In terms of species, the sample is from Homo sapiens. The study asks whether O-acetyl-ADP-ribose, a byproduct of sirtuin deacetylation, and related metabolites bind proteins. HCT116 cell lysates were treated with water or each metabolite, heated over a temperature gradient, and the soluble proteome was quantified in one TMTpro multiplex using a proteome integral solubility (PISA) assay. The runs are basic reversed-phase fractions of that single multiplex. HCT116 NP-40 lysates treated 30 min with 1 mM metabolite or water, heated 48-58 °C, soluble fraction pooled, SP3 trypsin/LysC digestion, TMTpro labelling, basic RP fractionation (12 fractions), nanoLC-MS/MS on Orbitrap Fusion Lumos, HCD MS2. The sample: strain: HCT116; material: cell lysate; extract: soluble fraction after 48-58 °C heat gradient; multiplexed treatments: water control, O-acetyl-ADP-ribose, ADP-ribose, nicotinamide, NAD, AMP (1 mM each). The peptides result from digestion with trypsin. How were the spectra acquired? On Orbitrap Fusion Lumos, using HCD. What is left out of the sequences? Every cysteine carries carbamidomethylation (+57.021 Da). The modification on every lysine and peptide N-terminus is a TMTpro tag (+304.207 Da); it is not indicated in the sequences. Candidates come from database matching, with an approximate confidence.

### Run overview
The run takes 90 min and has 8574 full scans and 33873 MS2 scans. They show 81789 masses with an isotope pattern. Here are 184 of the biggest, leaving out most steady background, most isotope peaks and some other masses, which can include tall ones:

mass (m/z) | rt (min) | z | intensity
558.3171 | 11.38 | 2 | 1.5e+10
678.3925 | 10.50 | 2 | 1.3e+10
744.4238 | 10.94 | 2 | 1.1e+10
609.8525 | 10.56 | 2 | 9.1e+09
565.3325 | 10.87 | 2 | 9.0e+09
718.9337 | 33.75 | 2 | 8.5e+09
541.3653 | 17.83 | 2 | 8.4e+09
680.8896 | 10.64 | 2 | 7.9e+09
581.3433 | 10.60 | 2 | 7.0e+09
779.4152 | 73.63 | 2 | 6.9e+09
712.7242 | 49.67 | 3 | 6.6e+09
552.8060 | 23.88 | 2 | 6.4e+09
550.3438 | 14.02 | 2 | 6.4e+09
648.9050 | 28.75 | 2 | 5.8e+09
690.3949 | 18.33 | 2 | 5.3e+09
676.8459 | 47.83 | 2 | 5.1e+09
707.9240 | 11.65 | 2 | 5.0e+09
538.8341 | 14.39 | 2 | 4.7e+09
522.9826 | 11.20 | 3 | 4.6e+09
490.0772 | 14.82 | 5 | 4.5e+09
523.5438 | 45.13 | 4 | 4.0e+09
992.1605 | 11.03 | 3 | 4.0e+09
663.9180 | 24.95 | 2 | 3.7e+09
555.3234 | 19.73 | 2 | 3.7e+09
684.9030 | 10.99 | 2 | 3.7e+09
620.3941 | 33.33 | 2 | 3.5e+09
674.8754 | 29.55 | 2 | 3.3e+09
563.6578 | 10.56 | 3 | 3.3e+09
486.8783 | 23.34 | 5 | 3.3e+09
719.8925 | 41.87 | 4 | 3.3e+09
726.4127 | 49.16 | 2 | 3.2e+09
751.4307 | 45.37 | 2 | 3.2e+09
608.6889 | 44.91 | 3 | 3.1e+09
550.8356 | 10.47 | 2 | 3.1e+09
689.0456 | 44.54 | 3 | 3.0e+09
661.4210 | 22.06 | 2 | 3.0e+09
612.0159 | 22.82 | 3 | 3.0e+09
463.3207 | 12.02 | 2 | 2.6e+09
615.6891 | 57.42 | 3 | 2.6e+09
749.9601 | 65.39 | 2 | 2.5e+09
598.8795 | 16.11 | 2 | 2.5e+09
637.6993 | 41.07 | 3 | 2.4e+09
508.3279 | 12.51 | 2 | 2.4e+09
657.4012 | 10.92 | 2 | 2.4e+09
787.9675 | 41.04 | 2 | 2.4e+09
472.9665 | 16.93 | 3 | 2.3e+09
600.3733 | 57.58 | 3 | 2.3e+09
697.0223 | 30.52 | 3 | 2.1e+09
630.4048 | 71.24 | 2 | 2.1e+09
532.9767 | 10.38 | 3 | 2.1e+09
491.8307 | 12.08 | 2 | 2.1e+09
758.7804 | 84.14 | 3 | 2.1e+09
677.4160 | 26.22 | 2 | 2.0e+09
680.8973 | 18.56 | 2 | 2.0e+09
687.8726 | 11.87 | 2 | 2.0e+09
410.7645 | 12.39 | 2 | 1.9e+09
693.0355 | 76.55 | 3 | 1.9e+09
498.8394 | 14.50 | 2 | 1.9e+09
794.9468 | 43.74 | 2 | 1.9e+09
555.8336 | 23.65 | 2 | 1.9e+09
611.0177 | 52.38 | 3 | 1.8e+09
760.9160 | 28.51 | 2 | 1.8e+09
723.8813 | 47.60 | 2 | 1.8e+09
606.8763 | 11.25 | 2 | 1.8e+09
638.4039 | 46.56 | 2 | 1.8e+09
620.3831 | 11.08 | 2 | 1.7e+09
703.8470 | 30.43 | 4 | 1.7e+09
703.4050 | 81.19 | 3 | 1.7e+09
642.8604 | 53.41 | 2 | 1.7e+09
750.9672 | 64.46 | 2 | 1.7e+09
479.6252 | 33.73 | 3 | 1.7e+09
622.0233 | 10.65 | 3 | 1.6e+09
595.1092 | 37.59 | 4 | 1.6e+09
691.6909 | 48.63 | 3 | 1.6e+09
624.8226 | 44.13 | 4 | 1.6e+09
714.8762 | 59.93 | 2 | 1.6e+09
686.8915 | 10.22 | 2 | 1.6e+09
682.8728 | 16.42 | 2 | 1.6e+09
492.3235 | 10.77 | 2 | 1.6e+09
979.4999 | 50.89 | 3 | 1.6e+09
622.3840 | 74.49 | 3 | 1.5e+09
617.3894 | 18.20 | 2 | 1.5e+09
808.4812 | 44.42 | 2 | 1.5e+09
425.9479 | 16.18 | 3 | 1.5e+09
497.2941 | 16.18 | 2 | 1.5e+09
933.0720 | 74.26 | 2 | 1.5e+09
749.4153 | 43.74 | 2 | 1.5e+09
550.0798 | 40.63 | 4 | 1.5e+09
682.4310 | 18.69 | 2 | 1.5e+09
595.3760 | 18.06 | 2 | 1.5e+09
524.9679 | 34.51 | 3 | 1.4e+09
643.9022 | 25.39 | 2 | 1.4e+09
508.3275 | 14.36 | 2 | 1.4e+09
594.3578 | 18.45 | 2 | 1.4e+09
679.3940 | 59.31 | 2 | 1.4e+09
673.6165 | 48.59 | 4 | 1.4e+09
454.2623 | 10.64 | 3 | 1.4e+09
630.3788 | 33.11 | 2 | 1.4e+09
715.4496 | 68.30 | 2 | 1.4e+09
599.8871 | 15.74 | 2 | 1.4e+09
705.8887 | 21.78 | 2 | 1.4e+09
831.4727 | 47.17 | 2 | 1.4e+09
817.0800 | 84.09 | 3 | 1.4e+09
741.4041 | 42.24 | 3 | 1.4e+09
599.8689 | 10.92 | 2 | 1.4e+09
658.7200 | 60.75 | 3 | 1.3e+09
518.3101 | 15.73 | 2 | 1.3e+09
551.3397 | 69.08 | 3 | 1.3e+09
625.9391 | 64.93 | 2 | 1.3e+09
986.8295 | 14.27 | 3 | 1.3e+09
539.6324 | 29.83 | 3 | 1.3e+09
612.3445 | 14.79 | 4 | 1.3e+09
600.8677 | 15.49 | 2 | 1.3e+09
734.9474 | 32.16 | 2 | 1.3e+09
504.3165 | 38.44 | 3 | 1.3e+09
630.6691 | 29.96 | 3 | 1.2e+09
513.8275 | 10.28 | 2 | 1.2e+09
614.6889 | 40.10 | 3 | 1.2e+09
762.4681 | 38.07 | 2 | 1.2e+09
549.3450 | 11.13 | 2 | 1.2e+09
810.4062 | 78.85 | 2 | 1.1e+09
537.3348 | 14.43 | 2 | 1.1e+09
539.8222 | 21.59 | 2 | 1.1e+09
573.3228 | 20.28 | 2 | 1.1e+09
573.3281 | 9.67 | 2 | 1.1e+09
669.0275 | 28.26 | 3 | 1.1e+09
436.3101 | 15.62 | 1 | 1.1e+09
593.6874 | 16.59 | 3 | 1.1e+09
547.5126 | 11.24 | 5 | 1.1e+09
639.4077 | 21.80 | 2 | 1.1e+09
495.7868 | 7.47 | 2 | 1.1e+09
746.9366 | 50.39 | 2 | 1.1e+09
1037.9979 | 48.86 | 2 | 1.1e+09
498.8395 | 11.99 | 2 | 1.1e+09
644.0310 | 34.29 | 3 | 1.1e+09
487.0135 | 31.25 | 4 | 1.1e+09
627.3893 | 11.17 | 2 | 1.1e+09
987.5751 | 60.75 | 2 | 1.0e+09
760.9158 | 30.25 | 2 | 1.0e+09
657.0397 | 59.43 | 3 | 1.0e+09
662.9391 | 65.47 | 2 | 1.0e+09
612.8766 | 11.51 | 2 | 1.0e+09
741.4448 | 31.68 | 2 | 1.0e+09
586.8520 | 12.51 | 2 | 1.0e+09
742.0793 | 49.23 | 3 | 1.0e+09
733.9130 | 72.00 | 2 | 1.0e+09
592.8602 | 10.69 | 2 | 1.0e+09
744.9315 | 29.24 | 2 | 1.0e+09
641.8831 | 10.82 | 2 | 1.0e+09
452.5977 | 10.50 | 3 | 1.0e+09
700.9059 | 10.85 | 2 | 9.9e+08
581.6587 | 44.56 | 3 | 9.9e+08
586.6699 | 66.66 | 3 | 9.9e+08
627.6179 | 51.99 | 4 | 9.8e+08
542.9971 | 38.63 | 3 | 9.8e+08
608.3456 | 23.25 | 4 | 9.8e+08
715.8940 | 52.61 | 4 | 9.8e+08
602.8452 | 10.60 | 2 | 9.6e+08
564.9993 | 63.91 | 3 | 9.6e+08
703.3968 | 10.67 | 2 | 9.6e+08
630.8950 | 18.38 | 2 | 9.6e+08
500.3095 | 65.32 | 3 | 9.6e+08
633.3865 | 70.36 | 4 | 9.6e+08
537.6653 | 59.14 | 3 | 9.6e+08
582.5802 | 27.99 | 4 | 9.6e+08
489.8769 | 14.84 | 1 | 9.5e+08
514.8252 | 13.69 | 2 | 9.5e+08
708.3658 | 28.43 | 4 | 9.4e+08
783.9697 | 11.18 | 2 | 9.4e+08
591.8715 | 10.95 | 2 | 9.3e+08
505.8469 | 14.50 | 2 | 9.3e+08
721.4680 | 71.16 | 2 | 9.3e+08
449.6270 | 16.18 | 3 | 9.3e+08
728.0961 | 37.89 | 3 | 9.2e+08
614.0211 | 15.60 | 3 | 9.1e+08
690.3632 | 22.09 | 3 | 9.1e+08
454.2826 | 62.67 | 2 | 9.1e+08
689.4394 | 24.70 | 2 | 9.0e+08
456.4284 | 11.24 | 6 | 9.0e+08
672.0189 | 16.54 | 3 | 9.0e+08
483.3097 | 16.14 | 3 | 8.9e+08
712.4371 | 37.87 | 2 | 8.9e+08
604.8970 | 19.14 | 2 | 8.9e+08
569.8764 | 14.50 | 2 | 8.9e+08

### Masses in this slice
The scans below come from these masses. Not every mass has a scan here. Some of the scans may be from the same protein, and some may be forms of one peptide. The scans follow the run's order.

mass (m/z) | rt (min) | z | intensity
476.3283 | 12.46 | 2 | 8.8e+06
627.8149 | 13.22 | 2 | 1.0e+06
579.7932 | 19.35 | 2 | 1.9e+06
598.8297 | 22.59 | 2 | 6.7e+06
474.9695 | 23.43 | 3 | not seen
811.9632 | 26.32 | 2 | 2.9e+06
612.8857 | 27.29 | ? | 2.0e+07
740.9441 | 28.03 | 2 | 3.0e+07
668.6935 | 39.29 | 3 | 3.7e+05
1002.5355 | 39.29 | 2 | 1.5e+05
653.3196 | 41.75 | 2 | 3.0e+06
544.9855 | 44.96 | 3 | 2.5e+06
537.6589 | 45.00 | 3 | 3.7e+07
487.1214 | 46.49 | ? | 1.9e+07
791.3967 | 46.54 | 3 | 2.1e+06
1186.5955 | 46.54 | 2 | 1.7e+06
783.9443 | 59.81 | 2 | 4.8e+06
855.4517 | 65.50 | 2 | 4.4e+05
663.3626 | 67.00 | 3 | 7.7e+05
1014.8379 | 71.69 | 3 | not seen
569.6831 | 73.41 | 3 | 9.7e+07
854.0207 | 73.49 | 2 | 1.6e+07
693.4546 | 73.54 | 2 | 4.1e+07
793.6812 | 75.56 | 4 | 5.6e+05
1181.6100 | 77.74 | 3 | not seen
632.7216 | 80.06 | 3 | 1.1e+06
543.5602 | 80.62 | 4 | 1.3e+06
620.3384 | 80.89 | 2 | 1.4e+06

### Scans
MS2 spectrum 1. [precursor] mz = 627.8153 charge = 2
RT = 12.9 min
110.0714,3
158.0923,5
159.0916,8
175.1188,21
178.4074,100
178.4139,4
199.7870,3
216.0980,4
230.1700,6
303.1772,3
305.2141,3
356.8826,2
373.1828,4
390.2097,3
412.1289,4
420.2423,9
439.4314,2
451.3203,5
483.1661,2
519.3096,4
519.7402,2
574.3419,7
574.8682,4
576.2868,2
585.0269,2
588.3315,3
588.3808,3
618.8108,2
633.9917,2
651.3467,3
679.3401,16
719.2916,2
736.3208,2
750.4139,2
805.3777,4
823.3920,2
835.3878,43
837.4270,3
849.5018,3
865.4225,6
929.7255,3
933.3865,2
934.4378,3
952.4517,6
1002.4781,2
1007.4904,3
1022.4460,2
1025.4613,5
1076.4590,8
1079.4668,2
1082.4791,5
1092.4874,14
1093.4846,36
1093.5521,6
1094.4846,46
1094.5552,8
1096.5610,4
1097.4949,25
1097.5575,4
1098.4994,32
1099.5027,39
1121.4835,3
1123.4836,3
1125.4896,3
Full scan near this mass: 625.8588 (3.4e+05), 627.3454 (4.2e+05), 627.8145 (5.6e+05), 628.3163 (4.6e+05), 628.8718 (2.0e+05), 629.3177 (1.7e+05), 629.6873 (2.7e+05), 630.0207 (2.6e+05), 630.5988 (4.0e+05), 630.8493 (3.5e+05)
Marked peaks: 175.1188 y1+; 303.1772 y2+; 390.2097 y3+; 576.2868 y4+; 736.3208 y5+; 835.3878 y6+; 420.2423 b1+; 519.3096 b2+; 679.3401 b3+; 865.4225 b4+; 952.4517 b5+; 158.0923 y1-NH3+; 373.1828 y3-NH3+; 719.2916 y5-NH3+; 934.4378 b5-H2O+; 651.3467 a3+; 837.4270 a4+; 618.8108 parent-H2O++; 159.0916 imm(W); 305.2141 tag ion
ID: DVCWSQR
Reliability: near certain
Not ruled out: none
Source protein: Latent-transforming growth factor beta-binding protein 3 (LTBP3, Q9NS15)

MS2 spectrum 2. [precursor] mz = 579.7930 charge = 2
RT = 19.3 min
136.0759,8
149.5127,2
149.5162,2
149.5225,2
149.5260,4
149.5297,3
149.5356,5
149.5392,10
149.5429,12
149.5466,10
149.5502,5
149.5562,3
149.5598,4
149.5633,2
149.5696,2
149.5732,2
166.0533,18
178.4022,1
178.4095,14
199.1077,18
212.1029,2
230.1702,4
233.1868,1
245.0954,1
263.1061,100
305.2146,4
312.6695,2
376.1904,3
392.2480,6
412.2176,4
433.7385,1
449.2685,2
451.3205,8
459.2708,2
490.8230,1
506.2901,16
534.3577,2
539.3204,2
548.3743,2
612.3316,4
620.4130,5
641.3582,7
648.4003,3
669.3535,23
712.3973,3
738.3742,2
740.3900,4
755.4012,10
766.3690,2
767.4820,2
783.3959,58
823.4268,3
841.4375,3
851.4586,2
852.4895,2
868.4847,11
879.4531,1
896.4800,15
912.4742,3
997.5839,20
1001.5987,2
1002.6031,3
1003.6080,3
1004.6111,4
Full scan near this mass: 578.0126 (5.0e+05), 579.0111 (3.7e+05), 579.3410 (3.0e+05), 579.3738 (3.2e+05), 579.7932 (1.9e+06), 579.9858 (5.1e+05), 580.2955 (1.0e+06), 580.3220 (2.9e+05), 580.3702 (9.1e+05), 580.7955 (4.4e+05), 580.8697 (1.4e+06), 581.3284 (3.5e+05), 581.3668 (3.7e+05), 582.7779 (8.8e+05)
Marked peaks: 166.0533 y1+; 263.1061 y2+; 376.1904 y3+; 392.2480 b1+; 506.2901 b2+; 669.3535 b3+; 783.3959 b4+; 896.4800 b5+; 199.1077 y2-CH4SO+; 245.0954 y2-H2O+; 766.3690 b4-NH3+; 879.4531 b5-NH3+; 641.3582 a3+; 755.4012 a4+; 868.4847 a5+; 136.0759 imm(Y); 305.2146 tag ion
ID: SNYNLPM[Oxidation]
Reliability: near certain
Not ruled out: none
Source protein: Large ribosomal subunit protein uL4 (RPL4, P36578)

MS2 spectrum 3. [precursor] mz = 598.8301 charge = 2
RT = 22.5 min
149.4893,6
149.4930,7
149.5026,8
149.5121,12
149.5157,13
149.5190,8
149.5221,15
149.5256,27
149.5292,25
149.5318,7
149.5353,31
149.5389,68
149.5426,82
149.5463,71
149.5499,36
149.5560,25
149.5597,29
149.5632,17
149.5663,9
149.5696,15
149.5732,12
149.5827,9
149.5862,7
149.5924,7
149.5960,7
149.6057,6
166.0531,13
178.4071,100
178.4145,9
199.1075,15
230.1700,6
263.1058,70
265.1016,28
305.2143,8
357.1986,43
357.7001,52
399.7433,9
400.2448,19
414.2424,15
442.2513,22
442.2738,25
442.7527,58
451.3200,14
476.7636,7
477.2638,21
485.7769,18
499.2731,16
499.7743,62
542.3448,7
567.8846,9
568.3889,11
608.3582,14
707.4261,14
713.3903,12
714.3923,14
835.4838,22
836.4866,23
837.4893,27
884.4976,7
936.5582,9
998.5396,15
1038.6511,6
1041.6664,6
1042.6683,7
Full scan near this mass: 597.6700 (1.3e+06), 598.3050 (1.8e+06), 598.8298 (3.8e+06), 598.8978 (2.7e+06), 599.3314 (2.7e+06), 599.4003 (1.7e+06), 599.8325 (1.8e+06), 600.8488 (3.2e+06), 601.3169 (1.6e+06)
Marked peaks: 166.0531 y1+; 263.1058 y2+; 608.3582 b3+; 707.4261 b4+; 835.4838 b5+; 199.1075 y2-CH4SO+; 305.2143 tag ion; 836.4866 b5+ isotope
ID: TTTVQVPM[Oxidation]
Reliability: likely
Not ruled out: none
Source protein: Thyroxine-binding globulin (SERPINA7, P05543), if the peptide is right

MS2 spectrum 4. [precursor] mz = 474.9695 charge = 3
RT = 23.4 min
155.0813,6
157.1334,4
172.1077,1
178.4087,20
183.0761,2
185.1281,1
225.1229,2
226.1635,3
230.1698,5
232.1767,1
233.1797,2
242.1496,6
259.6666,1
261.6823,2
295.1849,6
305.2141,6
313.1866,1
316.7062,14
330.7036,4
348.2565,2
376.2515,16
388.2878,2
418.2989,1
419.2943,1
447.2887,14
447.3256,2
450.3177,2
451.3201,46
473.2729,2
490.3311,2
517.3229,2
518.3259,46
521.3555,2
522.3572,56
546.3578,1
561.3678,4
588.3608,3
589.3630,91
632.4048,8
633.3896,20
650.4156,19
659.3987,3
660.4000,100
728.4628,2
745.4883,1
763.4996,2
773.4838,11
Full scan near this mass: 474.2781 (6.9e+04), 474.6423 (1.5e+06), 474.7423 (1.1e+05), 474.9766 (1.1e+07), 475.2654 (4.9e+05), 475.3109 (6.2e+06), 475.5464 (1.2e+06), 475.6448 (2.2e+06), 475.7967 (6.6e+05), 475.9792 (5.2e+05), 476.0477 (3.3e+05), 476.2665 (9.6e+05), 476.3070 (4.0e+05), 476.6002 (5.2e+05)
Marked peaks: 451.3201 y1+; 226.1635 y1++; 522.3572 y2+; 261.6823 y2++; 650.4156 y3+; 763.4996 y4+; 376.2515 b1+; 447.2887 b2+; 518.3259 b3+; 589.3630 b4+; 660.4000 b5+; 773.4838 b6+; 632.4048 y3-H2O+; 633.3896 y3-NH3+; 745.4883 y4-H2O+; 348.2565 a1+; 419.2943 a2+; 490.3311 a3+; 561.3678 a4+; 157.1334 internal AL-CO; 185.1281 internal AL; 242.1496 internal LQ; 313.1866 internal ALQ; 305.2141 tag ion
ID: AAAAALQAK
Reliability: near certain
Not ruled out: none
Source protein: Large ribosomal subunit protein uL4 (RPL4, P36578)

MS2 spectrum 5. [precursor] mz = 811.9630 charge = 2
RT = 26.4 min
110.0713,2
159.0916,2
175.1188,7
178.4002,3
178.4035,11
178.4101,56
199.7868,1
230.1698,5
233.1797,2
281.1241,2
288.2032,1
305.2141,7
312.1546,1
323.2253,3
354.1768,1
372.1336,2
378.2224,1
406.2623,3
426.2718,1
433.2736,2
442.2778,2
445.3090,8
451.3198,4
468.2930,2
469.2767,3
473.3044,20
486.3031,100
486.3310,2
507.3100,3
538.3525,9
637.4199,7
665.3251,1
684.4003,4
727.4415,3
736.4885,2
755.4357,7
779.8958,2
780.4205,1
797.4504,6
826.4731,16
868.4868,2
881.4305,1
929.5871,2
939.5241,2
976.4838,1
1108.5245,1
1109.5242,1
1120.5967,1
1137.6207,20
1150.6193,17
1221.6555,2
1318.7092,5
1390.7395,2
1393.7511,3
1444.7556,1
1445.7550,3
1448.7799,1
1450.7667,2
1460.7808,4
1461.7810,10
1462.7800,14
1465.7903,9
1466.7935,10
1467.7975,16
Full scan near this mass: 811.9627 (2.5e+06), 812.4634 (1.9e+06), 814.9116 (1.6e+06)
Marked peaks: 175.1188 y1+; 288.2032 y2+; 486.3031 y4+; 797.4504 y7+; 868.4868 y8+; 939.5241 y9+; 1150.6193 y11+; 1221.6555 y12+; 473.3044 b2+; 684.4003 b4+; 755.4357 b5+; 826.4731 b6+; 1137.6207 b9+; 468.2930 y4-H2O+; 469.2767 y4-NH3+; 780.4205 y7-NH3+; 1120.5967 b9-NH3+; 445.3090 a2+; 727.4415 a5+; 312.1546 internal PVD; 354.1768 internal APNA; 305.2141 tag ion
ID: PAPNAAPVDPTLR
Reliability: near certain
Not ruled out: none
Source protein: Parafibromin (CDC73, Q6P1J9)

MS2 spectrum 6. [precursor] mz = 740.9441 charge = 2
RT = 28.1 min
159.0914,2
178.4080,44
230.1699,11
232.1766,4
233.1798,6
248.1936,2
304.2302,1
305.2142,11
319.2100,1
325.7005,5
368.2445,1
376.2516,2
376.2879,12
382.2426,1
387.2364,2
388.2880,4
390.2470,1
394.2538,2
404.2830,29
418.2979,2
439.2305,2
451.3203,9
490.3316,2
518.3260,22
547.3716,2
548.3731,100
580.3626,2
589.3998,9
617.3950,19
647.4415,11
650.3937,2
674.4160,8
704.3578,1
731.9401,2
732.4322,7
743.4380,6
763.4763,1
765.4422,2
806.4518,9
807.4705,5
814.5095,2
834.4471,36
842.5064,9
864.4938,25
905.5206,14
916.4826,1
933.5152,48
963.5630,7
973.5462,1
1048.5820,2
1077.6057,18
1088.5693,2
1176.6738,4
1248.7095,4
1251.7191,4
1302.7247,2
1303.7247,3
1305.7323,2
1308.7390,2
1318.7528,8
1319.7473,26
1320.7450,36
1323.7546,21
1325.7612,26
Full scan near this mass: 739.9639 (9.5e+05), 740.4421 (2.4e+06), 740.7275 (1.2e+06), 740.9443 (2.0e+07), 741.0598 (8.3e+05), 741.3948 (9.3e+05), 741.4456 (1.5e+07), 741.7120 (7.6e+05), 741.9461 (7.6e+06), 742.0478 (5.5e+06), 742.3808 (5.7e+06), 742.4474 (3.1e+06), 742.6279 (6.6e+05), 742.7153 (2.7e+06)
Marked peaks: 451.3203 y1+; 548.3731 y2+; 647.4415 y3+; 807.4705 y4+; 864.4938 y5+; 963.5630 y6+; 1077.6057 y7+; 404.2830 b1+; 518.3260 b2+; 617.3950 b3+; 674.4160 b4+; 834.4471 b5+; 933.5152 b6+; 916.4826 b6-NH3+; 376.2879 a1+; 490.3316 a2+; 589.3998 a3+; 806.4518 a5+; 905.5206 a6+; 731.9401 parent-H2O++; 732.4322 parent-NH3++; 305.2142 tag ion
ID: VNVGCVPK
Reliability: near certain
Not ruled out: none
Source protein: Glutathione reductase, mitochondrial (GSR, P00390)

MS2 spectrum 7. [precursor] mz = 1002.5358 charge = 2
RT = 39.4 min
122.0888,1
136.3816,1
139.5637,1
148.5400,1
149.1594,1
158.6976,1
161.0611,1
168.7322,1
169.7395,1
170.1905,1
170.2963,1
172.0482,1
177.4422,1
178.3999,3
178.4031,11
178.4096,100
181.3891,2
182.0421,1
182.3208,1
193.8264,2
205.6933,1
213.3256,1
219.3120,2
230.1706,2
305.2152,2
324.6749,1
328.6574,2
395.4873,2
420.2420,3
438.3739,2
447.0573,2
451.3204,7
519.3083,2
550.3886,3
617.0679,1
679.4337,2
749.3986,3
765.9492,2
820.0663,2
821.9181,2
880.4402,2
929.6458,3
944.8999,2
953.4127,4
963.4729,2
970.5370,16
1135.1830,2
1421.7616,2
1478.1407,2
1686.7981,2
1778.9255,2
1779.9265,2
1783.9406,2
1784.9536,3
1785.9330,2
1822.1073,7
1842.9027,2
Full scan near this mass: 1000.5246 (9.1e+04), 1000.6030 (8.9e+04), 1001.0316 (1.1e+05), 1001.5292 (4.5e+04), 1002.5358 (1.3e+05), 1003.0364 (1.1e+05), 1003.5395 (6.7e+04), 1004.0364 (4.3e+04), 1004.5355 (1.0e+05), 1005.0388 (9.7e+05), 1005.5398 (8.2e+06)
Marked peaks: 451.3204 y1+; 550.3886 y2+; 679.4337 y3+; 420.2420 b1+; 519.3083 b2+; 749.3986 b4+; 880.4402 b5+; 1421.7616 y10-CH4SO+; 963.4729 b6-CH4SO+; 970.5370 parent-CH4SO++; 305.2152 tag ion
ID: DVTEMM[Oxidation]AQVEVK
Reliability: very likely
Not ruled out: none
Source protein: Laminin subunit beta-1 (LAMB1, P07942)

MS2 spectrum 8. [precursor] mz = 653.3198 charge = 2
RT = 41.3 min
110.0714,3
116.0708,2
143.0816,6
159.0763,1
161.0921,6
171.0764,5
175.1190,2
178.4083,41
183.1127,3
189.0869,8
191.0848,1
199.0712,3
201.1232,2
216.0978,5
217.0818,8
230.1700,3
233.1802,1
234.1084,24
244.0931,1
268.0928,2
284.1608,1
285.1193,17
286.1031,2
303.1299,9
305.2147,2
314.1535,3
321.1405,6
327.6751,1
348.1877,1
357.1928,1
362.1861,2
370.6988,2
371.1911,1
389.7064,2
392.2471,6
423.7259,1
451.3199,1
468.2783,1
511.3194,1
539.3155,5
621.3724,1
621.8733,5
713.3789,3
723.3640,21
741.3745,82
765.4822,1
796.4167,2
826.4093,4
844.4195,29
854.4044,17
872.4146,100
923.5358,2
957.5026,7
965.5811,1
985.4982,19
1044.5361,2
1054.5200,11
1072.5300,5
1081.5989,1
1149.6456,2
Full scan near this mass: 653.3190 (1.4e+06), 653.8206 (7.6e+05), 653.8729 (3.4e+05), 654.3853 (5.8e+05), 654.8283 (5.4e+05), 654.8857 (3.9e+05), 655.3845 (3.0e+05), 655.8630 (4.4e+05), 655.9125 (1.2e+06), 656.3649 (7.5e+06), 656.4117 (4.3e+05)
Marked peaks: 234.1084 y2+; 321.1405 y3+; 392.2471 b1+; 539.3155 b2+; 741.3745 b4+; 872.4146 b5+; 985.4982 b6+; 1072.5300 b7+; 216.0978 y2-H2O+; 217.0818 y2-NH3+; 303.1299 y3-H2O+; 723.3640 b4-H2O+; 854.4044 b5-H2O+; 1054.5200 b7-H2O+; 511.3194 a2+; 713.3789 a4+; 844.4195 a5+; 957.5026 a6+; 1044.5361 a7+; 161.0921 internal ST-CO; 171.0764 internal ST-H2O; 183.1127 internal IS-H2O; 189.0869 internal ST; 201.1232 internal IS; 305.2147 tag ion
ID: SFDSMISTN
Reliability: near certain
Not ruled out: none
Source protein: Glutathione reductase, mitochondrial (GSR, P00390)

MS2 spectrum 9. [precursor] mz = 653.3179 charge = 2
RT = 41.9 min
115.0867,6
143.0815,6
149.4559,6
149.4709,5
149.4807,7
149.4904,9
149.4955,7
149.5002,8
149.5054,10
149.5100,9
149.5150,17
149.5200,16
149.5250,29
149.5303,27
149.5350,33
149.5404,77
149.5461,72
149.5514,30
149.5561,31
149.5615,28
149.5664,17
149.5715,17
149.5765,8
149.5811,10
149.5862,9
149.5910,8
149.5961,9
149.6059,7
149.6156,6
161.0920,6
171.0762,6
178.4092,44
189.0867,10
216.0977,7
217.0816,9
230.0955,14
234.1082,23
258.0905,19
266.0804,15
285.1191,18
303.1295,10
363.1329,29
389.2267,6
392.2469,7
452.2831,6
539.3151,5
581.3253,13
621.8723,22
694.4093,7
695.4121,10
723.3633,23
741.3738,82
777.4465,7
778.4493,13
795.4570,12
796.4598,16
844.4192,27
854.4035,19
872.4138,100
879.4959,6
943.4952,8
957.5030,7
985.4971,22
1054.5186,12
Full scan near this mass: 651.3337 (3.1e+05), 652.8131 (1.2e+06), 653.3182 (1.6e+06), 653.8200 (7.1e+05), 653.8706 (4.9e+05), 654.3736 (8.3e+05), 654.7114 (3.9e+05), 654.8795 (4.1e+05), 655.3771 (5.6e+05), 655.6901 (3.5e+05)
Same precursor as scan 8. Shared peaks include scan 8's b1+, b2+, b4+, b5+, b6+ and y2+.
Marked peaks: 234.1082 y2+; 392.2469 b1+; 539.3151 b2+; 741.3738 b4+; 872.4138 b5+; 985.4971 b6+; 216.0977 y2-H2O+; 217.0816 y2-NH3+; 303.1295 y3-H2O+; 723.3633 b4-H2O+; 854.4035 b5-H2O+; 1054.5186 b7-H2O+; 844.4192 a5+; 957.5030 a6+
ID: SFDSMISTN
Reliability: near certain
Not ruled out: none
Source protein: Glutathione reductase, mitochondrial (GSR, P00390)

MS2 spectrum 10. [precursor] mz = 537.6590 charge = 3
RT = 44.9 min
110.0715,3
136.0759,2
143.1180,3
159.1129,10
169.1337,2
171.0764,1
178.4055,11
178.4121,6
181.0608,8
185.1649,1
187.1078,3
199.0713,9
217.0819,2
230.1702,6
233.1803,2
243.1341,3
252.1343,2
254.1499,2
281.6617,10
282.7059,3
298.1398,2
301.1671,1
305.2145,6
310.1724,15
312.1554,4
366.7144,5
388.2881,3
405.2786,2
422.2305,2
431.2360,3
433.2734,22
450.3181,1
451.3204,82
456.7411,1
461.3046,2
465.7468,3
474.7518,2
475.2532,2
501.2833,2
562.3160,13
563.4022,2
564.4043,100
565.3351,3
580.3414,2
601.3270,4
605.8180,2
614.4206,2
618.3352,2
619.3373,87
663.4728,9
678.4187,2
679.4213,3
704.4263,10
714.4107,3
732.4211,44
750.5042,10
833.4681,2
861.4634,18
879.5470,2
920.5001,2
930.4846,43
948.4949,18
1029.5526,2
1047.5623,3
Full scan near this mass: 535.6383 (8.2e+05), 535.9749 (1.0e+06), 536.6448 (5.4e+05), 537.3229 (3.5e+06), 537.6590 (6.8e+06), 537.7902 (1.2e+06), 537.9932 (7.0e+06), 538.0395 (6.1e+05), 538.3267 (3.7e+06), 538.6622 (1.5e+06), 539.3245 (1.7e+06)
Marked peaks: 451.3204 y1+; 564.4043 y2+; 282.7059 y2++; 663.4728 y3+; 750.5042 y4+; 879.5470 y5+; 433.2734 b1+; 562.3160 b2+; 619.3373 b3+; 732.4211 b4+; 861.4634 b5+; 948.4949 b6+; 1047.5623 b7+; 601.3270 b3-H2O+; 714.4107 b4-H2O+; 930.4846 b6-H2O+; 1029.5526 b7-H2O+; 405.2786 a1+; 704.4263 a4+; 833.4681 a5+; 920.5001 a6+; 159.1129 internal SV-CO; 187.1078 internal SV; 199.0713 internal ES-H2O; 217.0819 internal ES; 243.1341 internal LE; 305.2145 tag ion
ID: QEGLESVLK
Reliability: near certain
Not ruled out: none
Source protein: Junction plakoglobin (JUP, P14923)

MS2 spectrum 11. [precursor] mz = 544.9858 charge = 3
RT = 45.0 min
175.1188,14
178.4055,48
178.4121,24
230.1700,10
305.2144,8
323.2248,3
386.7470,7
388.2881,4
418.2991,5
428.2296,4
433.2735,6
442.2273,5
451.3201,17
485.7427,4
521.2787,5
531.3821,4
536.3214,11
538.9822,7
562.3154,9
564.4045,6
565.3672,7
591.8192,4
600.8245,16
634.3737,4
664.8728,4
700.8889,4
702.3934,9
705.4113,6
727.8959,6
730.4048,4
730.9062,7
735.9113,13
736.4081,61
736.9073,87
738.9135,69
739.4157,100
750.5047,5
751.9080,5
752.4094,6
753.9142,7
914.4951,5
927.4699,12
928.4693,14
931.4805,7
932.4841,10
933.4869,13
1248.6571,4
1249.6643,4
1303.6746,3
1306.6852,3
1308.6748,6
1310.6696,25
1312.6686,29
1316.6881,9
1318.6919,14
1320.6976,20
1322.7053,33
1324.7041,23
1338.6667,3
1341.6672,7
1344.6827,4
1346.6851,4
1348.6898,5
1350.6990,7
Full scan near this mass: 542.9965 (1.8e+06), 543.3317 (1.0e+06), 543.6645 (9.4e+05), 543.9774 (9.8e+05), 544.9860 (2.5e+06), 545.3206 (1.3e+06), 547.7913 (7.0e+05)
Marked peaks: 451.3201 y1+; 564.4045 y2+; 750.5047 y4+; 536.3214 y7++; 433.2735 b1+; 562.3154 b2+; 538.9822 parent-H2O+++; 305.2144 tag ion
ID: QEGLESVLK + a sodium ion in place of a proton (+21.982 Da) (site open)
Reliability: toss-up
Not ruled out: none
Source protein: Junction plakoglobin (JUP, P14923), if the peptide is right

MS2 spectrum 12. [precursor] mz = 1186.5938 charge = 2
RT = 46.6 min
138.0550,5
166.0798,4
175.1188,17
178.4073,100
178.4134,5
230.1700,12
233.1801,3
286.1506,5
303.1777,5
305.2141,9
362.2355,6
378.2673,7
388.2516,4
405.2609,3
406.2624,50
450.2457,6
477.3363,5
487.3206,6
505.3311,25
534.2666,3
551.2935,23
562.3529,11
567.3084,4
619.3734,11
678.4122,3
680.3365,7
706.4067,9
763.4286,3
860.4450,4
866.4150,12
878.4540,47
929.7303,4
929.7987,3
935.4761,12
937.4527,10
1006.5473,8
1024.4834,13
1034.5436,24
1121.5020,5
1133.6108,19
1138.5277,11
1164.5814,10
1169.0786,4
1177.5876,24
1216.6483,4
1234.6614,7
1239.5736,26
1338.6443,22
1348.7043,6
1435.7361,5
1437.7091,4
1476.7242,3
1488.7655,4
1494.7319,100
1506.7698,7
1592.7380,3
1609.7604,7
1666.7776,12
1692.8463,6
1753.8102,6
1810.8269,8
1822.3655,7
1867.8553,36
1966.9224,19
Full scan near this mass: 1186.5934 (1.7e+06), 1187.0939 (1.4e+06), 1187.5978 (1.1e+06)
Marked peaks: 175.1188 y1+; 303.1777 y2+; 450.2457 y3+; 551.2935 y4+; 680.3365 y5+; 866.4150 y6+; 937.4527 y7+; 1024.4834 y8+; 1138.5277 y9+; 1239.5736 y10+; 1338.6443 y11+; 1437.7091 y12+; 1494.7319 y13+; 1609.7604 y14+; 1666.7776 y15+; 1753.8102 y16+; 1810.8269 y17+; 1867.8553 y18+; 1966.9224 y19+; 406.2624 b1+; 505.3311 b2+; 562.3529 b3+; 619.3734 b4+; 706.4067 b5+; 763.4286 b6+; 878.4540 b7+; 935.4761 b8+; 1034.5436 b9+; 1133.6108 b10+; 1234.6614 b11+; 1348.7043 b12+; 1435.7361 b13+; 1506.7698 b14+; 1692.8463 b15+; 286.1506 y2-NH3+; 534.2666 y4-NH3+; 1121.5020 y9-NH3+; 1476.7242 y13-H2O+; 1592.7380 y14-NH3+; 487.3206 b2-H2O+; 860.4450 b7-H2O+; 1216.6483 b11-H2O+; 1488.7655 b14-H2O+; 378.2673 a1+; 477.3363 a2+; 678.4122 a5+; 1006.5473 a9+; 1177.5876 parent-H2O++; 305.2141 tag ion
ID: TVGGSGDGVVTNSAWETFQR
Reliability: near certain
Not ruled out: none
Source protein: Laminin subunit beta-1 (LAMB1, P07942)

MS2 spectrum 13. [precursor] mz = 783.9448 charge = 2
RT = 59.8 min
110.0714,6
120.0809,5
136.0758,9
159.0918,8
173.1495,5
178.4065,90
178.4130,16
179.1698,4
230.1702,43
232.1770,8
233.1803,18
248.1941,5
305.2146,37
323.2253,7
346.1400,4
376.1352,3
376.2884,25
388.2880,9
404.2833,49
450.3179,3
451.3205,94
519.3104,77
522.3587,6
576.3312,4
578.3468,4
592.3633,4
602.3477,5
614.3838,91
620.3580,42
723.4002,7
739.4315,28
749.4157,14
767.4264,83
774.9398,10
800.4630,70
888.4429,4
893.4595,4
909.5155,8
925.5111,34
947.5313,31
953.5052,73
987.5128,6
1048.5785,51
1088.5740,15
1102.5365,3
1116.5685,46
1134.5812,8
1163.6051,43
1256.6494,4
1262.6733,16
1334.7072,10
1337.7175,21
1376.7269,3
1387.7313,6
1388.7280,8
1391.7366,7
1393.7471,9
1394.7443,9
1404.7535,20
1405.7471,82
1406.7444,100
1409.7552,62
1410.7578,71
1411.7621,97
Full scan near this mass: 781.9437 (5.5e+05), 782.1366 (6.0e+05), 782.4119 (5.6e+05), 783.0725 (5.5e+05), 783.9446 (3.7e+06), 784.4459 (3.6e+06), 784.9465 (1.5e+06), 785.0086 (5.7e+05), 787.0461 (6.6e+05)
Marked peaks: 451.3205 y1+; 614.3838 y2+; 800.4630 y3+; 947.5313 y4+; 1048.5785 y5+; 1163.6051 y6+; 404.2833 b1+; 519.3104 b2+; 620.3580 b3+; 767.4264 b4+; 953.5052 b5+; 1116.5685 b6+; 602.3477 b3-H2O+; 749.4157 b4-H2O+; 376.2884 a1+; 592.3633 a3+; 739.4315 a4+; 925.5111 a5+; 1088.5740 a6+; 774.9398 parent-H2O++; 120.0809 imm(F); 136.0758 imm(Y); 159.0918 imm(W); 305.2146 tag ion
ID: VDTFWYK
Reliability: near certain
Not ruled out: none
Source protein: Laforin (EPM2A, O95278)

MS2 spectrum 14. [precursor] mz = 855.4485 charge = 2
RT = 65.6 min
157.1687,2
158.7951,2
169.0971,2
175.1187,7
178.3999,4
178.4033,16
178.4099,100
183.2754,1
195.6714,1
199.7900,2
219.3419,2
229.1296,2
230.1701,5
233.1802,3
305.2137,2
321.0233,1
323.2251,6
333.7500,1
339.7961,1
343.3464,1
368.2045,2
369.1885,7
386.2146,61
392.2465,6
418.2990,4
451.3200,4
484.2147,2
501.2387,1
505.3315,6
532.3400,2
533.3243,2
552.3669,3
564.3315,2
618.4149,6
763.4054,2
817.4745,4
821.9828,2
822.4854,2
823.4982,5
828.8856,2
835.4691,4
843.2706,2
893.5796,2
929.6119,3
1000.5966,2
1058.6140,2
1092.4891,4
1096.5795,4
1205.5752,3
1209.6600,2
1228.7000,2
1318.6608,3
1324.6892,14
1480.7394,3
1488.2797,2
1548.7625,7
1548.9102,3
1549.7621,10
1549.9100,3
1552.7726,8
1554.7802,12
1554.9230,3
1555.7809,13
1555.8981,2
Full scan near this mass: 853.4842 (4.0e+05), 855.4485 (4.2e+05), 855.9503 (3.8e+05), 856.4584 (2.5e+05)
Marked peaks: 175.1187 y1+; 386.2146 y3+; 501.2387 y4+; 1092.4891 y9+; 1205.5752 y10+; 1318.6608 y11+; 392.2465 b1+; 505.3315 b2+; 618.4149 b3+; 835.4691 b5+; 1096.5795 b7+; 1209.6600 b8+; 1324.6892 b9+; 368.2045 y3-H2O+; 369.1885 y3-NH3+; 484.2147 y4-NH3+; 305.2137 tag ion
ID: SLIGCFNLDPNR
Reliability: near certain
Not ruled out: none
Source protein: THO complex subunit 2 (THOC2, Q8NI27)

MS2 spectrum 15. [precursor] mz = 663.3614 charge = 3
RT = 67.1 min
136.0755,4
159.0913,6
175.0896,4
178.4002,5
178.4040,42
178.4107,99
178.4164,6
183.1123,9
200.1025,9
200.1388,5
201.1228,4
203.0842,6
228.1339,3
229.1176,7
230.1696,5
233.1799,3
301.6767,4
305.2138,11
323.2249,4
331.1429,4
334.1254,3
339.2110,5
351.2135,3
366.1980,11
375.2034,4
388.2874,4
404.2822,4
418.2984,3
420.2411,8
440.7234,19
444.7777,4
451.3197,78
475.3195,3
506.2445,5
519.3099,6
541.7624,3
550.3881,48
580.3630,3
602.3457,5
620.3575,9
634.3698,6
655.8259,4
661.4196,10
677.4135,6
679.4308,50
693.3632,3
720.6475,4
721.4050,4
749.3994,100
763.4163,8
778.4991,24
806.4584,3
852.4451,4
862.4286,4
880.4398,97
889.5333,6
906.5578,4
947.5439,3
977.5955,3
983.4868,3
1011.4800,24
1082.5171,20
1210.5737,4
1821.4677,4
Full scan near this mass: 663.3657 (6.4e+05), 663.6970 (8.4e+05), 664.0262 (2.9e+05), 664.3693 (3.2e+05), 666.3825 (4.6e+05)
Against scan 7, the neutral mass is about 15.99 Da lighter. Recurring here: scan 7's b1+, b2+, b4+, b5+, y1+, y2+ and y3+.
Marked peaks: 451.3197 y1+; 550.3881 y2+; 679.4308 y3+; 778.4991 y4+; 906.5578 y5+; 977.5955 y6+; 420.2411 b1+; 519.3099 b2+; 620.3575 b3+; 749.3994 b4+; 880.4398 b5+; 1011.4800 b6+; 1082.5171 b7+; 1210.5737 b8+; 661.4196 y3-H2O+; 889.5333 y5-NH3+; 444.7777 y5-H2O++; 602.3457 b3-H2O+; 862.4286 b5-H2O+; 721.4050 a4+; 852.4451 a5+; 983.4868 a6+; 175.0896 internal MA-CO; 183.1123 internal VT-H2O; 200.1025 internal AQ; 200.1388 internal QV-CO; 201.1228 internal VT; 203.0842 internal MA; 228.1339 internal QV; 229.1176 internal VE; 331.1429 internal MAQ; 334.1254 internal MMA; 305.2138 tag ion
ID: DVTEMMAQVEVK
Reliability: near certain
Not ruled out: none
Source protein: Laminin subunit beta-1 (LAMB1, P07942)

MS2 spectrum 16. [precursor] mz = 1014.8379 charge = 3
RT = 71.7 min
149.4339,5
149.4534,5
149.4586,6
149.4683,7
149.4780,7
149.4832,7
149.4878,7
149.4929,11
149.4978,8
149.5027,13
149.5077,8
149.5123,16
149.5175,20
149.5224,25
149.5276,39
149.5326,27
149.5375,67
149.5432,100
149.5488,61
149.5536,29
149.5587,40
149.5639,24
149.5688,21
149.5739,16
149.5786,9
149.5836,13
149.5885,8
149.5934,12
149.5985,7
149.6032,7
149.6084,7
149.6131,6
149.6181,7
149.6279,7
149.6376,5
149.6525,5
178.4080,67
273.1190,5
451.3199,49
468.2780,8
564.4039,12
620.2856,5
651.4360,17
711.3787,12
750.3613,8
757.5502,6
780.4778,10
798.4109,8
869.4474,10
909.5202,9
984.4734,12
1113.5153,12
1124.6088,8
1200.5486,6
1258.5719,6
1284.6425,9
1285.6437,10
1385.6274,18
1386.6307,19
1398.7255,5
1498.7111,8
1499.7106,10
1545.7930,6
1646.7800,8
Marked peaks: 451.3199 y1+; 564.4039 y2+; 651.4360 y3+; 780.4778 y4+; 909.5202 y5+; 1124.6088 y7+; 1284.6425 y8+; 468.2780 b1+; 711.3787 b3+; 798.4109 b4+; 869.4474 b5+; 984.4734 b6+; 1113.5153 b7+; 1200.5486 b8+; 1385.6274 b10+; 1498.7111 b11+; 273.1190 internal SGQ; 1285.6437 y8+ isotope; 1386.6307 b10+ isotope; 1499.7106 b11+ isotope
ID: YGWSADESGQIFICSQEESIK
Reliability: near certain
Not ruled out: none
Source protein: Eukaryotic translation initiation factor 3 subunit K (EIF3K, Q9UBQ5)

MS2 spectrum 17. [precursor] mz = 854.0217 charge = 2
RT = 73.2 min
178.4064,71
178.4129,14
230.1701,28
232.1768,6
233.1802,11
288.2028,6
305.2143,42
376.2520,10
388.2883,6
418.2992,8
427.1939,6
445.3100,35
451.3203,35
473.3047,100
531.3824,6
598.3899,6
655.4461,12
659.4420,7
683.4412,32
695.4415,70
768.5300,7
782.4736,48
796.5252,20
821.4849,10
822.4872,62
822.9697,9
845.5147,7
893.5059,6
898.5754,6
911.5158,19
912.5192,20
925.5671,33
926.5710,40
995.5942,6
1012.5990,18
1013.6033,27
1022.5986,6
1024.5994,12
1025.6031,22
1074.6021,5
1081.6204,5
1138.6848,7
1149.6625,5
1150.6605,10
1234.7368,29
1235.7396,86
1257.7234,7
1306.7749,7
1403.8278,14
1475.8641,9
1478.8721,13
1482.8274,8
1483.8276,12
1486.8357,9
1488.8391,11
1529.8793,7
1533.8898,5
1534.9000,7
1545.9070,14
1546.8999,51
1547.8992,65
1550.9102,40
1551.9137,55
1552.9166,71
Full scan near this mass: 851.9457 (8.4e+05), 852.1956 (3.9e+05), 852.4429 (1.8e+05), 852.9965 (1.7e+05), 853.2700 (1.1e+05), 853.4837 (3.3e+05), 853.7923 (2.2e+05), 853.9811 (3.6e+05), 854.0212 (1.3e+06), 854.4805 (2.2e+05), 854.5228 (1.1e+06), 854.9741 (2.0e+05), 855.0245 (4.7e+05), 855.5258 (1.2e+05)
Marked peaks: 451.3203 y1+; 598.3899 y2+; 695.4415 y3+; 782.4736 y4+; 911.5158 y5+; 1024.5994 y6+; 1234.7368 y8+; 473.3047 b2+; 683.4412 b4+; 796.5252 b5+; 925.5671 b6+; 1012.5990 b7+; 893.5059 y5-H2O+; 445.3100 a2+; 655.4461 a4+; 768.5300 a5+; 845.5147 parent-NH3++; 305.2143 tag ion; 912.5192 y5+ isotope
ID: PAPLLESPFK
Reliability: near certain
Not ruled out: none
Source protein: AP-3 complex subunit beta-1 (AP3B1, O00203)

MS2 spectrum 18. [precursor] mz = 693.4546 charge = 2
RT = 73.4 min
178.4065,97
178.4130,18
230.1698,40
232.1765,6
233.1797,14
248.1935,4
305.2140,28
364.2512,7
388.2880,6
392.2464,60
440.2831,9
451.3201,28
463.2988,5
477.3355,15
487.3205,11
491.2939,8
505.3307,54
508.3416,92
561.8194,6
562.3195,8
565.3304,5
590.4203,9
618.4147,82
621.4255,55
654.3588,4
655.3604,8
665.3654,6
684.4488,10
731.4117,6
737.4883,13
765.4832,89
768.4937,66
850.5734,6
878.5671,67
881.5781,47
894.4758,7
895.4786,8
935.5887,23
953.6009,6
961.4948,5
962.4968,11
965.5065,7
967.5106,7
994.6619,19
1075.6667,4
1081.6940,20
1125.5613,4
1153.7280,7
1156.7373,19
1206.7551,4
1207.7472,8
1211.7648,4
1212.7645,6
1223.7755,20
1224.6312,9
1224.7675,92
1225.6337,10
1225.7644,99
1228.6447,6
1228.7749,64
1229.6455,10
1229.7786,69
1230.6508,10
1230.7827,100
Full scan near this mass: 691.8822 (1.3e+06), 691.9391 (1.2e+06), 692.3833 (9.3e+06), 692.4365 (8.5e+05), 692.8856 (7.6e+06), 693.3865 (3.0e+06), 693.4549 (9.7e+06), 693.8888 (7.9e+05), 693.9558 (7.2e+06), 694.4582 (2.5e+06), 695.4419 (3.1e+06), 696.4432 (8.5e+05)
Marked peaks: 451.3201 y1+; 508.3416 y2+; 621.4255 y3+; 768.4937 y4+; 881.5781 y5+; 994.6619 y6+; 392.2464 b1+; 505.3307 b2+; 618.4147 b3+; 765.4832 b4+; 878.5671 b5+; 935.5887 b6+; 487.3205 b2-H2O+; 364.2512 a1+; 477.3355 a2+; 590.4203 a3+; 737.4883 a4+; 850.5734 a5+; 684.4488 parent-H2O++; 305.2140 tag ion
ID: SILFLGK
Reliability: likely
Not ruled out: SLLFLGK (long shot)
I/L variants: identical fragment masses.
Source protein: Thyroxine-binding globulin (SERPINA7, P05543) (or a close relative)

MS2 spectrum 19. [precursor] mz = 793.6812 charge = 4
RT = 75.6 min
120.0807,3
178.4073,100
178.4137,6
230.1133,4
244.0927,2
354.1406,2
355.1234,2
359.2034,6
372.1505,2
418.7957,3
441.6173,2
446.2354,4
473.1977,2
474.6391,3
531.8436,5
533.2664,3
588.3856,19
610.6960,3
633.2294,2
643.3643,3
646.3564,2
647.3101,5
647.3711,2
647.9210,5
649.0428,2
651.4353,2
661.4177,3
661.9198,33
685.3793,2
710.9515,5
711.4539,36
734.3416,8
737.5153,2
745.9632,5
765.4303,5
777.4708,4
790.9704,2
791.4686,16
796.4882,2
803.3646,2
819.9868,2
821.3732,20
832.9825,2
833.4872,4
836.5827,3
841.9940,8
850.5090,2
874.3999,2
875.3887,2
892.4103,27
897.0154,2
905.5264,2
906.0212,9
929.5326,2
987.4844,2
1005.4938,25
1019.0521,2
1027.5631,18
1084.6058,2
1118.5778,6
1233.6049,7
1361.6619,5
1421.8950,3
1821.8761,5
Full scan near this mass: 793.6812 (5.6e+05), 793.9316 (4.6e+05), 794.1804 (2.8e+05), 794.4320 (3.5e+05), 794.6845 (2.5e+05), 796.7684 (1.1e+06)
Marked peaks: 359.2034 y3+; 446.2354 y4+; 533.2664 y5+; 647.3101 y6+; 734.3416 y7+; 821.3732 y8+; 892.4103 y9+; 1005.4938 y10+; 1118.5778 y11+; 1233.6049 y12+; 1361.6619 y13+; 737.5153 b1+; 836.5827 b2+; 418.7957 b2++; 531.8436 b4++; 588.3856 b5++; 661.9198 b6++; 1421.8950 b7+; 711.4539 b7++; 791.4686 b8++; 841.9940 b9++; 906.0212 b10++; 1027.5631 b12++; 803.3646 y8-H2O+; 874.3999 y9-H2O+; 875.3887 y9-NH3+; 987.4844 y10-H2O+; 832.9825 b9-H2O++; 897.0154 b10-H2O++; 1019.0521 b12-NH3++; 230.1133 internal TQ; 244.0927 internal QD; 372.1505 internal QQD; 473.1977 internal TQQD; 120.0807 imm(F)
ID: KVPELFVCTQQDILASSNSSPSR
Reliability: near certain
Not ruled out: none
Source protein: Probable ubiquitin carboxyl-terminal hydrolase MINDY-4 (MINDY4, Q4G0A6)

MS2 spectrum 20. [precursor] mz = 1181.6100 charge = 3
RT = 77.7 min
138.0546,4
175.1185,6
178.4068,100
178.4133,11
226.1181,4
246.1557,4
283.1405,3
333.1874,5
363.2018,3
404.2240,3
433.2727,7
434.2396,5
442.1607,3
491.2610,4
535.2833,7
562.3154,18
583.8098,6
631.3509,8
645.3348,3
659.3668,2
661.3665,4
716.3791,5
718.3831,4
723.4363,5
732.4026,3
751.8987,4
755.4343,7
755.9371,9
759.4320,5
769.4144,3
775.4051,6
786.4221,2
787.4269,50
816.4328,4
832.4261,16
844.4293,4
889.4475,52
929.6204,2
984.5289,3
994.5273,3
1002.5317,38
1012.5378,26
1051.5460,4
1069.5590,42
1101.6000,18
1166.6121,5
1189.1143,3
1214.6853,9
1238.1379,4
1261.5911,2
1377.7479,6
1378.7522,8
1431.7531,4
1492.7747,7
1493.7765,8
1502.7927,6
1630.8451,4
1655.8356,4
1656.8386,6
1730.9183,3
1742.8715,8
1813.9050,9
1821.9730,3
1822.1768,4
Marked peaks: 175.1185 y1+; 246.1557 y2+; 333.1874 y3+; 404.2240 y4+; 631.3509 y7+; 718.3831 y8+; 775.4051 y9+; 832.4261 y10+; 889.4475 y11+; 1002.5317 y12+; 1101.6000 y13+; 1214.6853 y14+; 1377.7479 y15+; 1492.7747 y16+; 1655.8356 y17+; 1742.8715 y18+; 1813.9050 y19+; 1189.1143 y26++; 433.2727 b1+; 562.3154 b2+; 659.3668 b3+; 787.4269 b4+; 1012.5378 b6+; 1069.5590 b7+; 1166.6121 b8+; 1431.7531 b11+; 1502.7927 b12+; 1630.8451 b14+; 984.5289 y12-H2O+; 769.4144 b4-H2O+; 994.5273 b6-H2O+; 1051.5460 b7-H2O+; 759.4320 a4+; 226.1181 internal PQ; 283.1405 internal PQG; 363.2018 internal PPPA; 434.2396 internal PPPAA; 442.1607 internal YDY; 491.2610 internal PPPAAG; 1378.7522 y15+ isotope; 1493.7765 y16+ isotope; 1656.8386 y17+ isotope
ID: QEPQPQGPPPAAGAVASYDYLVIGGGSGGLASAR
Reliability: near certain
Not ruled out: none
Source protein: Glutathione reductase, mitochondrial (GSR, P00390)

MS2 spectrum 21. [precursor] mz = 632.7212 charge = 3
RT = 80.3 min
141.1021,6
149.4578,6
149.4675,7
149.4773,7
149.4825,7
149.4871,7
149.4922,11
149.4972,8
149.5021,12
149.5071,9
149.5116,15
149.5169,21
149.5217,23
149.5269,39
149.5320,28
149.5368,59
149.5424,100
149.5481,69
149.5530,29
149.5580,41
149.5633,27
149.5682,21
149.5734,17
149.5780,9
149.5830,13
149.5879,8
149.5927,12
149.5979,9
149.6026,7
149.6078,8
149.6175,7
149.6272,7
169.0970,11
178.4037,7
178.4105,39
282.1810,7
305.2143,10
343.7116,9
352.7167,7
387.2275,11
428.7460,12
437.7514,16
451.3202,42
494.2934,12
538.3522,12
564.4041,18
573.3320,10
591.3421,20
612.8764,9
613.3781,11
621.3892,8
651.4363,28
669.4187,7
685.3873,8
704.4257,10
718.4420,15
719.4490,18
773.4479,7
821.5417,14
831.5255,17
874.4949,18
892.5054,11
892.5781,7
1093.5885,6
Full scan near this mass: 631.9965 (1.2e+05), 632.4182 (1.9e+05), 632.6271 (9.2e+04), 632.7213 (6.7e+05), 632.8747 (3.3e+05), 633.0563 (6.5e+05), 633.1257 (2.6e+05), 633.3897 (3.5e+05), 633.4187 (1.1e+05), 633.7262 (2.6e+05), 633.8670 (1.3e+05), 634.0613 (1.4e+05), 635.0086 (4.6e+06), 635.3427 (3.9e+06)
Marked peaks: 451.3202 y1+; 538.3522 y2+; 685.3873 y3+; 718.4420 b5+; 831.5255 b6+; 621.3892 y3-CH4SO+; 305.2143 tag ion
ID: LAASALPALVM[Oxidation]SK
Reliability: likely
Not ruled out: none
Source protein: Large ribosomal subunit protein uL4 (RPL4, P36578), if the peptide is right

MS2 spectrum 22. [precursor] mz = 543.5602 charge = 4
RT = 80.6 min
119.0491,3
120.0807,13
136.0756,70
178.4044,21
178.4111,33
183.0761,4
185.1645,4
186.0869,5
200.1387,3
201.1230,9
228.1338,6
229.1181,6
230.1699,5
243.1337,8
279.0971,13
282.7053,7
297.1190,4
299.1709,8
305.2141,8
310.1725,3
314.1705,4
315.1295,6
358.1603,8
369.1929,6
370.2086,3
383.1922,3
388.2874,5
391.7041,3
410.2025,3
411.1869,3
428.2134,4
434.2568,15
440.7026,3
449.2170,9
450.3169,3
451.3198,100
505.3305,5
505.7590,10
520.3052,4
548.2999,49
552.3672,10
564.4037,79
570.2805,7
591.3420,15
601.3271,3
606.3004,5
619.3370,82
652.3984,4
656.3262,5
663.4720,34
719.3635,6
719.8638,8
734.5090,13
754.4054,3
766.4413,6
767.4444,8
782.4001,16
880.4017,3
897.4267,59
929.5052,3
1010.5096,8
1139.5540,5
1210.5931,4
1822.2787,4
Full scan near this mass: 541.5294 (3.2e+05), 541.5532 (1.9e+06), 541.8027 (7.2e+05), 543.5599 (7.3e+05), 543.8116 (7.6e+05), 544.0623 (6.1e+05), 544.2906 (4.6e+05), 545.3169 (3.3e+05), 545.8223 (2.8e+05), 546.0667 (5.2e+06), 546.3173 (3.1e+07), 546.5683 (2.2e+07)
Marked peaks: 451.3198 y1+; 564.4037 y2+; 282.7053 y2++; 663.4720 y3+; 734.5090 y4+; 434.2568 b1+; 548.2999 b2+; 619.3370 b3+; 782.4001 b4+; 897.4267 b5+; 1010.5096 b6+; 1139.5540 b7+; 1210.5931 b8+; 601.3271 b3-H2O+; 880.4017 b5-NH3+; 520.3052 a2+; 591.3420 a3+; 754.4054 a4+; 186.0869 internal NA; 200.1387 internal NL-CO; 201.1230 internal DL-CO; 228.1338 internal NL; 229.1181 internal DL; 243.1337 internal LE; 279.0971 internal YD; 297.1190 internal EAN-H2O; 299.1709 internal ANL; 314.1705 internal LEA; 315.1295 internal EAN; 358.1603 internal DLE; 370.2086 internal ANLA; 428.2134 internal LEAN; 136.0756 imm(Y); 305.2141 tag ion
ID: ENAYDLEANLAVLK
Reliability: near certain
Not ruled out: none
Source protein: Eukaryotic translation initiation factor 3 subunit K (EIF3K, Q9UBQ5)

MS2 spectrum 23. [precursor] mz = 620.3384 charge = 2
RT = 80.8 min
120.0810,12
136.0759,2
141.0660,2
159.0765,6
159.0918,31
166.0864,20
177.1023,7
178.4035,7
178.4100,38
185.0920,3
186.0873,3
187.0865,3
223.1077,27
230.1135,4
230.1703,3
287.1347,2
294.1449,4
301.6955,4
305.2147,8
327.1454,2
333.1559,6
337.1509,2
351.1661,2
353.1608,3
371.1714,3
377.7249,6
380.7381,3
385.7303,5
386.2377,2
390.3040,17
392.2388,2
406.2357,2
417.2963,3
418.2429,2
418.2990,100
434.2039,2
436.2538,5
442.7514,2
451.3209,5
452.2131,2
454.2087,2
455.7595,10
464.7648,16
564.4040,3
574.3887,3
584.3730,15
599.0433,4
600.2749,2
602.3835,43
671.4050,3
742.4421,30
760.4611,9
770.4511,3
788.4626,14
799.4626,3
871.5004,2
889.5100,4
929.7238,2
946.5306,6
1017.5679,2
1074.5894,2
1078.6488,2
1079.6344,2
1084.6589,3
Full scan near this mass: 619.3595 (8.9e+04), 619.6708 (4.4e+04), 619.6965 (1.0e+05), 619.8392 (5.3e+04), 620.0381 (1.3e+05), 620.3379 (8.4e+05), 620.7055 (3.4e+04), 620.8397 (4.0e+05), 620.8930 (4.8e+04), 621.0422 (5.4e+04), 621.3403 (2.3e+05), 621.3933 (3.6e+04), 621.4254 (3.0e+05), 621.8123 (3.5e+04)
Marked peaks: 166.0864 y1+; 223.1077 y2+; 294.1449 y3+; 351.1661 y4+; 452.2131 y5+; 418.2990 b1+; 602.3835 b3+; 788.4626 b4+; 889.5100 b5+; 946.5306 b6+; 1017.5679 b7+; 1074.5894 b8+; 333.1559 y4-H2O+; 434.2039 y5-H2O+; 584.3730 b3-H2O+; 770.4511 b4-H2O+; 871.5004 b5-H2O+; 390.3040 a1+; 574.3887 a3+; 141.0660 internal TG-H2O; 159.0765 internal TG; 185.0920 internal PS; 186.0873 internal GAG; 230.1135 internal TGA; 287.1347 internal TGAG; 353.1608 internal PSW-H2O; 371.1714 internal PSW; 600.2749 internal PSWTGA; 120.0810 imm(F); 159.0918 imm(W); 305.2147 tag ion
ID: IPSWTGAGF
Reliability: near certain
Not ruled out: none
Source protein: Laminin subunit beta-1 (LAMB1, P07942)

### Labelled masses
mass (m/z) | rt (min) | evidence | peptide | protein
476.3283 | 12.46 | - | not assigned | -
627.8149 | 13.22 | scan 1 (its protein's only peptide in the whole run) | DVCWSQR | LTBP3 (rests on one peptide)
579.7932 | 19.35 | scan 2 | SNYNLPM[Oxidation] | RPL4
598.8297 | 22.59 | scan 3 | TTTVQVPM[Oxidation] (uncertain) | SERPINA7, if the peptide is right
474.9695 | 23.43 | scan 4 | AAAAALQAK | RPL4
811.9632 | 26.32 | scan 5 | PAPNAAPVDPTLR | CDC73
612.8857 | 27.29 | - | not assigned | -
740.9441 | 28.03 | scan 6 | VNVGCVPK | GSR
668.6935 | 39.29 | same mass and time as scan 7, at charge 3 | DVTEMM[Oxidation]AQVEVK | LAMB1
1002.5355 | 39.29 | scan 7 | DVTEMM[Oxidation]AQVEVK | LAMB1
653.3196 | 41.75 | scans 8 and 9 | SFDSMISTN | GSR
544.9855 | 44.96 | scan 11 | QEGLESVLK with a sodium ion in place of a proton (+21.982 Da) (unlocalised) (only a guess) | JUP, if the peptide is right
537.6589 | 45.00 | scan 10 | QEGLESVLK | JUP
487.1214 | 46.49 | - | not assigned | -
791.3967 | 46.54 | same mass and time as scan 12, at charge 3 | TVGGSGDGVVTNSAWETFQR | LAMB1
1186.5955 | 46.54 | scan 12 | TVGGSGDGVVTNSAWETFQR | LAMB1
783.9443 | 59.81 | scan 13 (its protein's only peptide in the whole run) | VDTFWYK | EPM2A (rests on one peptide)
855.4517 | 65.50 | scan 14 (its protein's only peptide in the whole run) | SLIGCFNLDPNR | THOC2 (rests on one peptide)
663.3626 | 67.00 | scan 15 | DVTEMMAQVEVK | LAMB1
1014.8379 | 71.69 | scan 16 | YGWSADESGQIFICSQEESIK | EIF3K
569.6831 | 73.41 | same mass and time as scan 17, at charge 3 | PAPLLESPFK | AP3B1
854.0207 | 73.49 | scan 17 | PAPLLESPFK | AP3B1
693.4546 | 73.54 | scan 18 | SILFLGK (I or L uncertain) | SERPINA7 (or a close relative)
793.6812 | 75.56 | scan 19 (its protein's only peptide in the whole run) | KVPELFVCTQQDILASSNSSPSR | MINDY4 (rests on one peptide)
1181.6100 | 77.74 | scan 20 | QEPQPQGPPPAAGAVASYDYLVIGGGSGGLASAR | GSR
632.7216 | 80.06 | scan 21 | LAASALPALVM[Oxidation]SK (uncertain) | RPL4, if the peptide is right
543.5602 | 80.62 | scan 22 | ENAYDLEANLAVLK | EIF3K
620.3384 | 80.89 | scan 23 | IPSWTGAGF | LAMB1

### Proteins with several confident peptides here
- Scans 2 and 4: 2 peptides of Large ribosomal subunit protein uL4 (RPL4, P36578). These scans cover residues 275-281 and 356-364 of its 427 residues. Scan 21 may belong here too.
- Scans 6, 8, 9 and 20: 3 peptides of Glutathione reductase, mitochondrial (GSR, P00390). These scans cover residues 48-81, 103-110 and 269-277 of its 522 residues.
- Scans 7, 12, 15 and 23: 3 peptides of Laminin subunit beta-1 (LAMB1, P07942). These scans cover residues 580-588, 717-736 and 1259-1270 of its 1786 residues.
- Scans 16 and 22: 2 peptides of Eukaryotic translation initiation factor 3 subunit K (EIF3K, Q9UBQ5). These scans cover residues 39-52 and 177-197 of its 218 residues.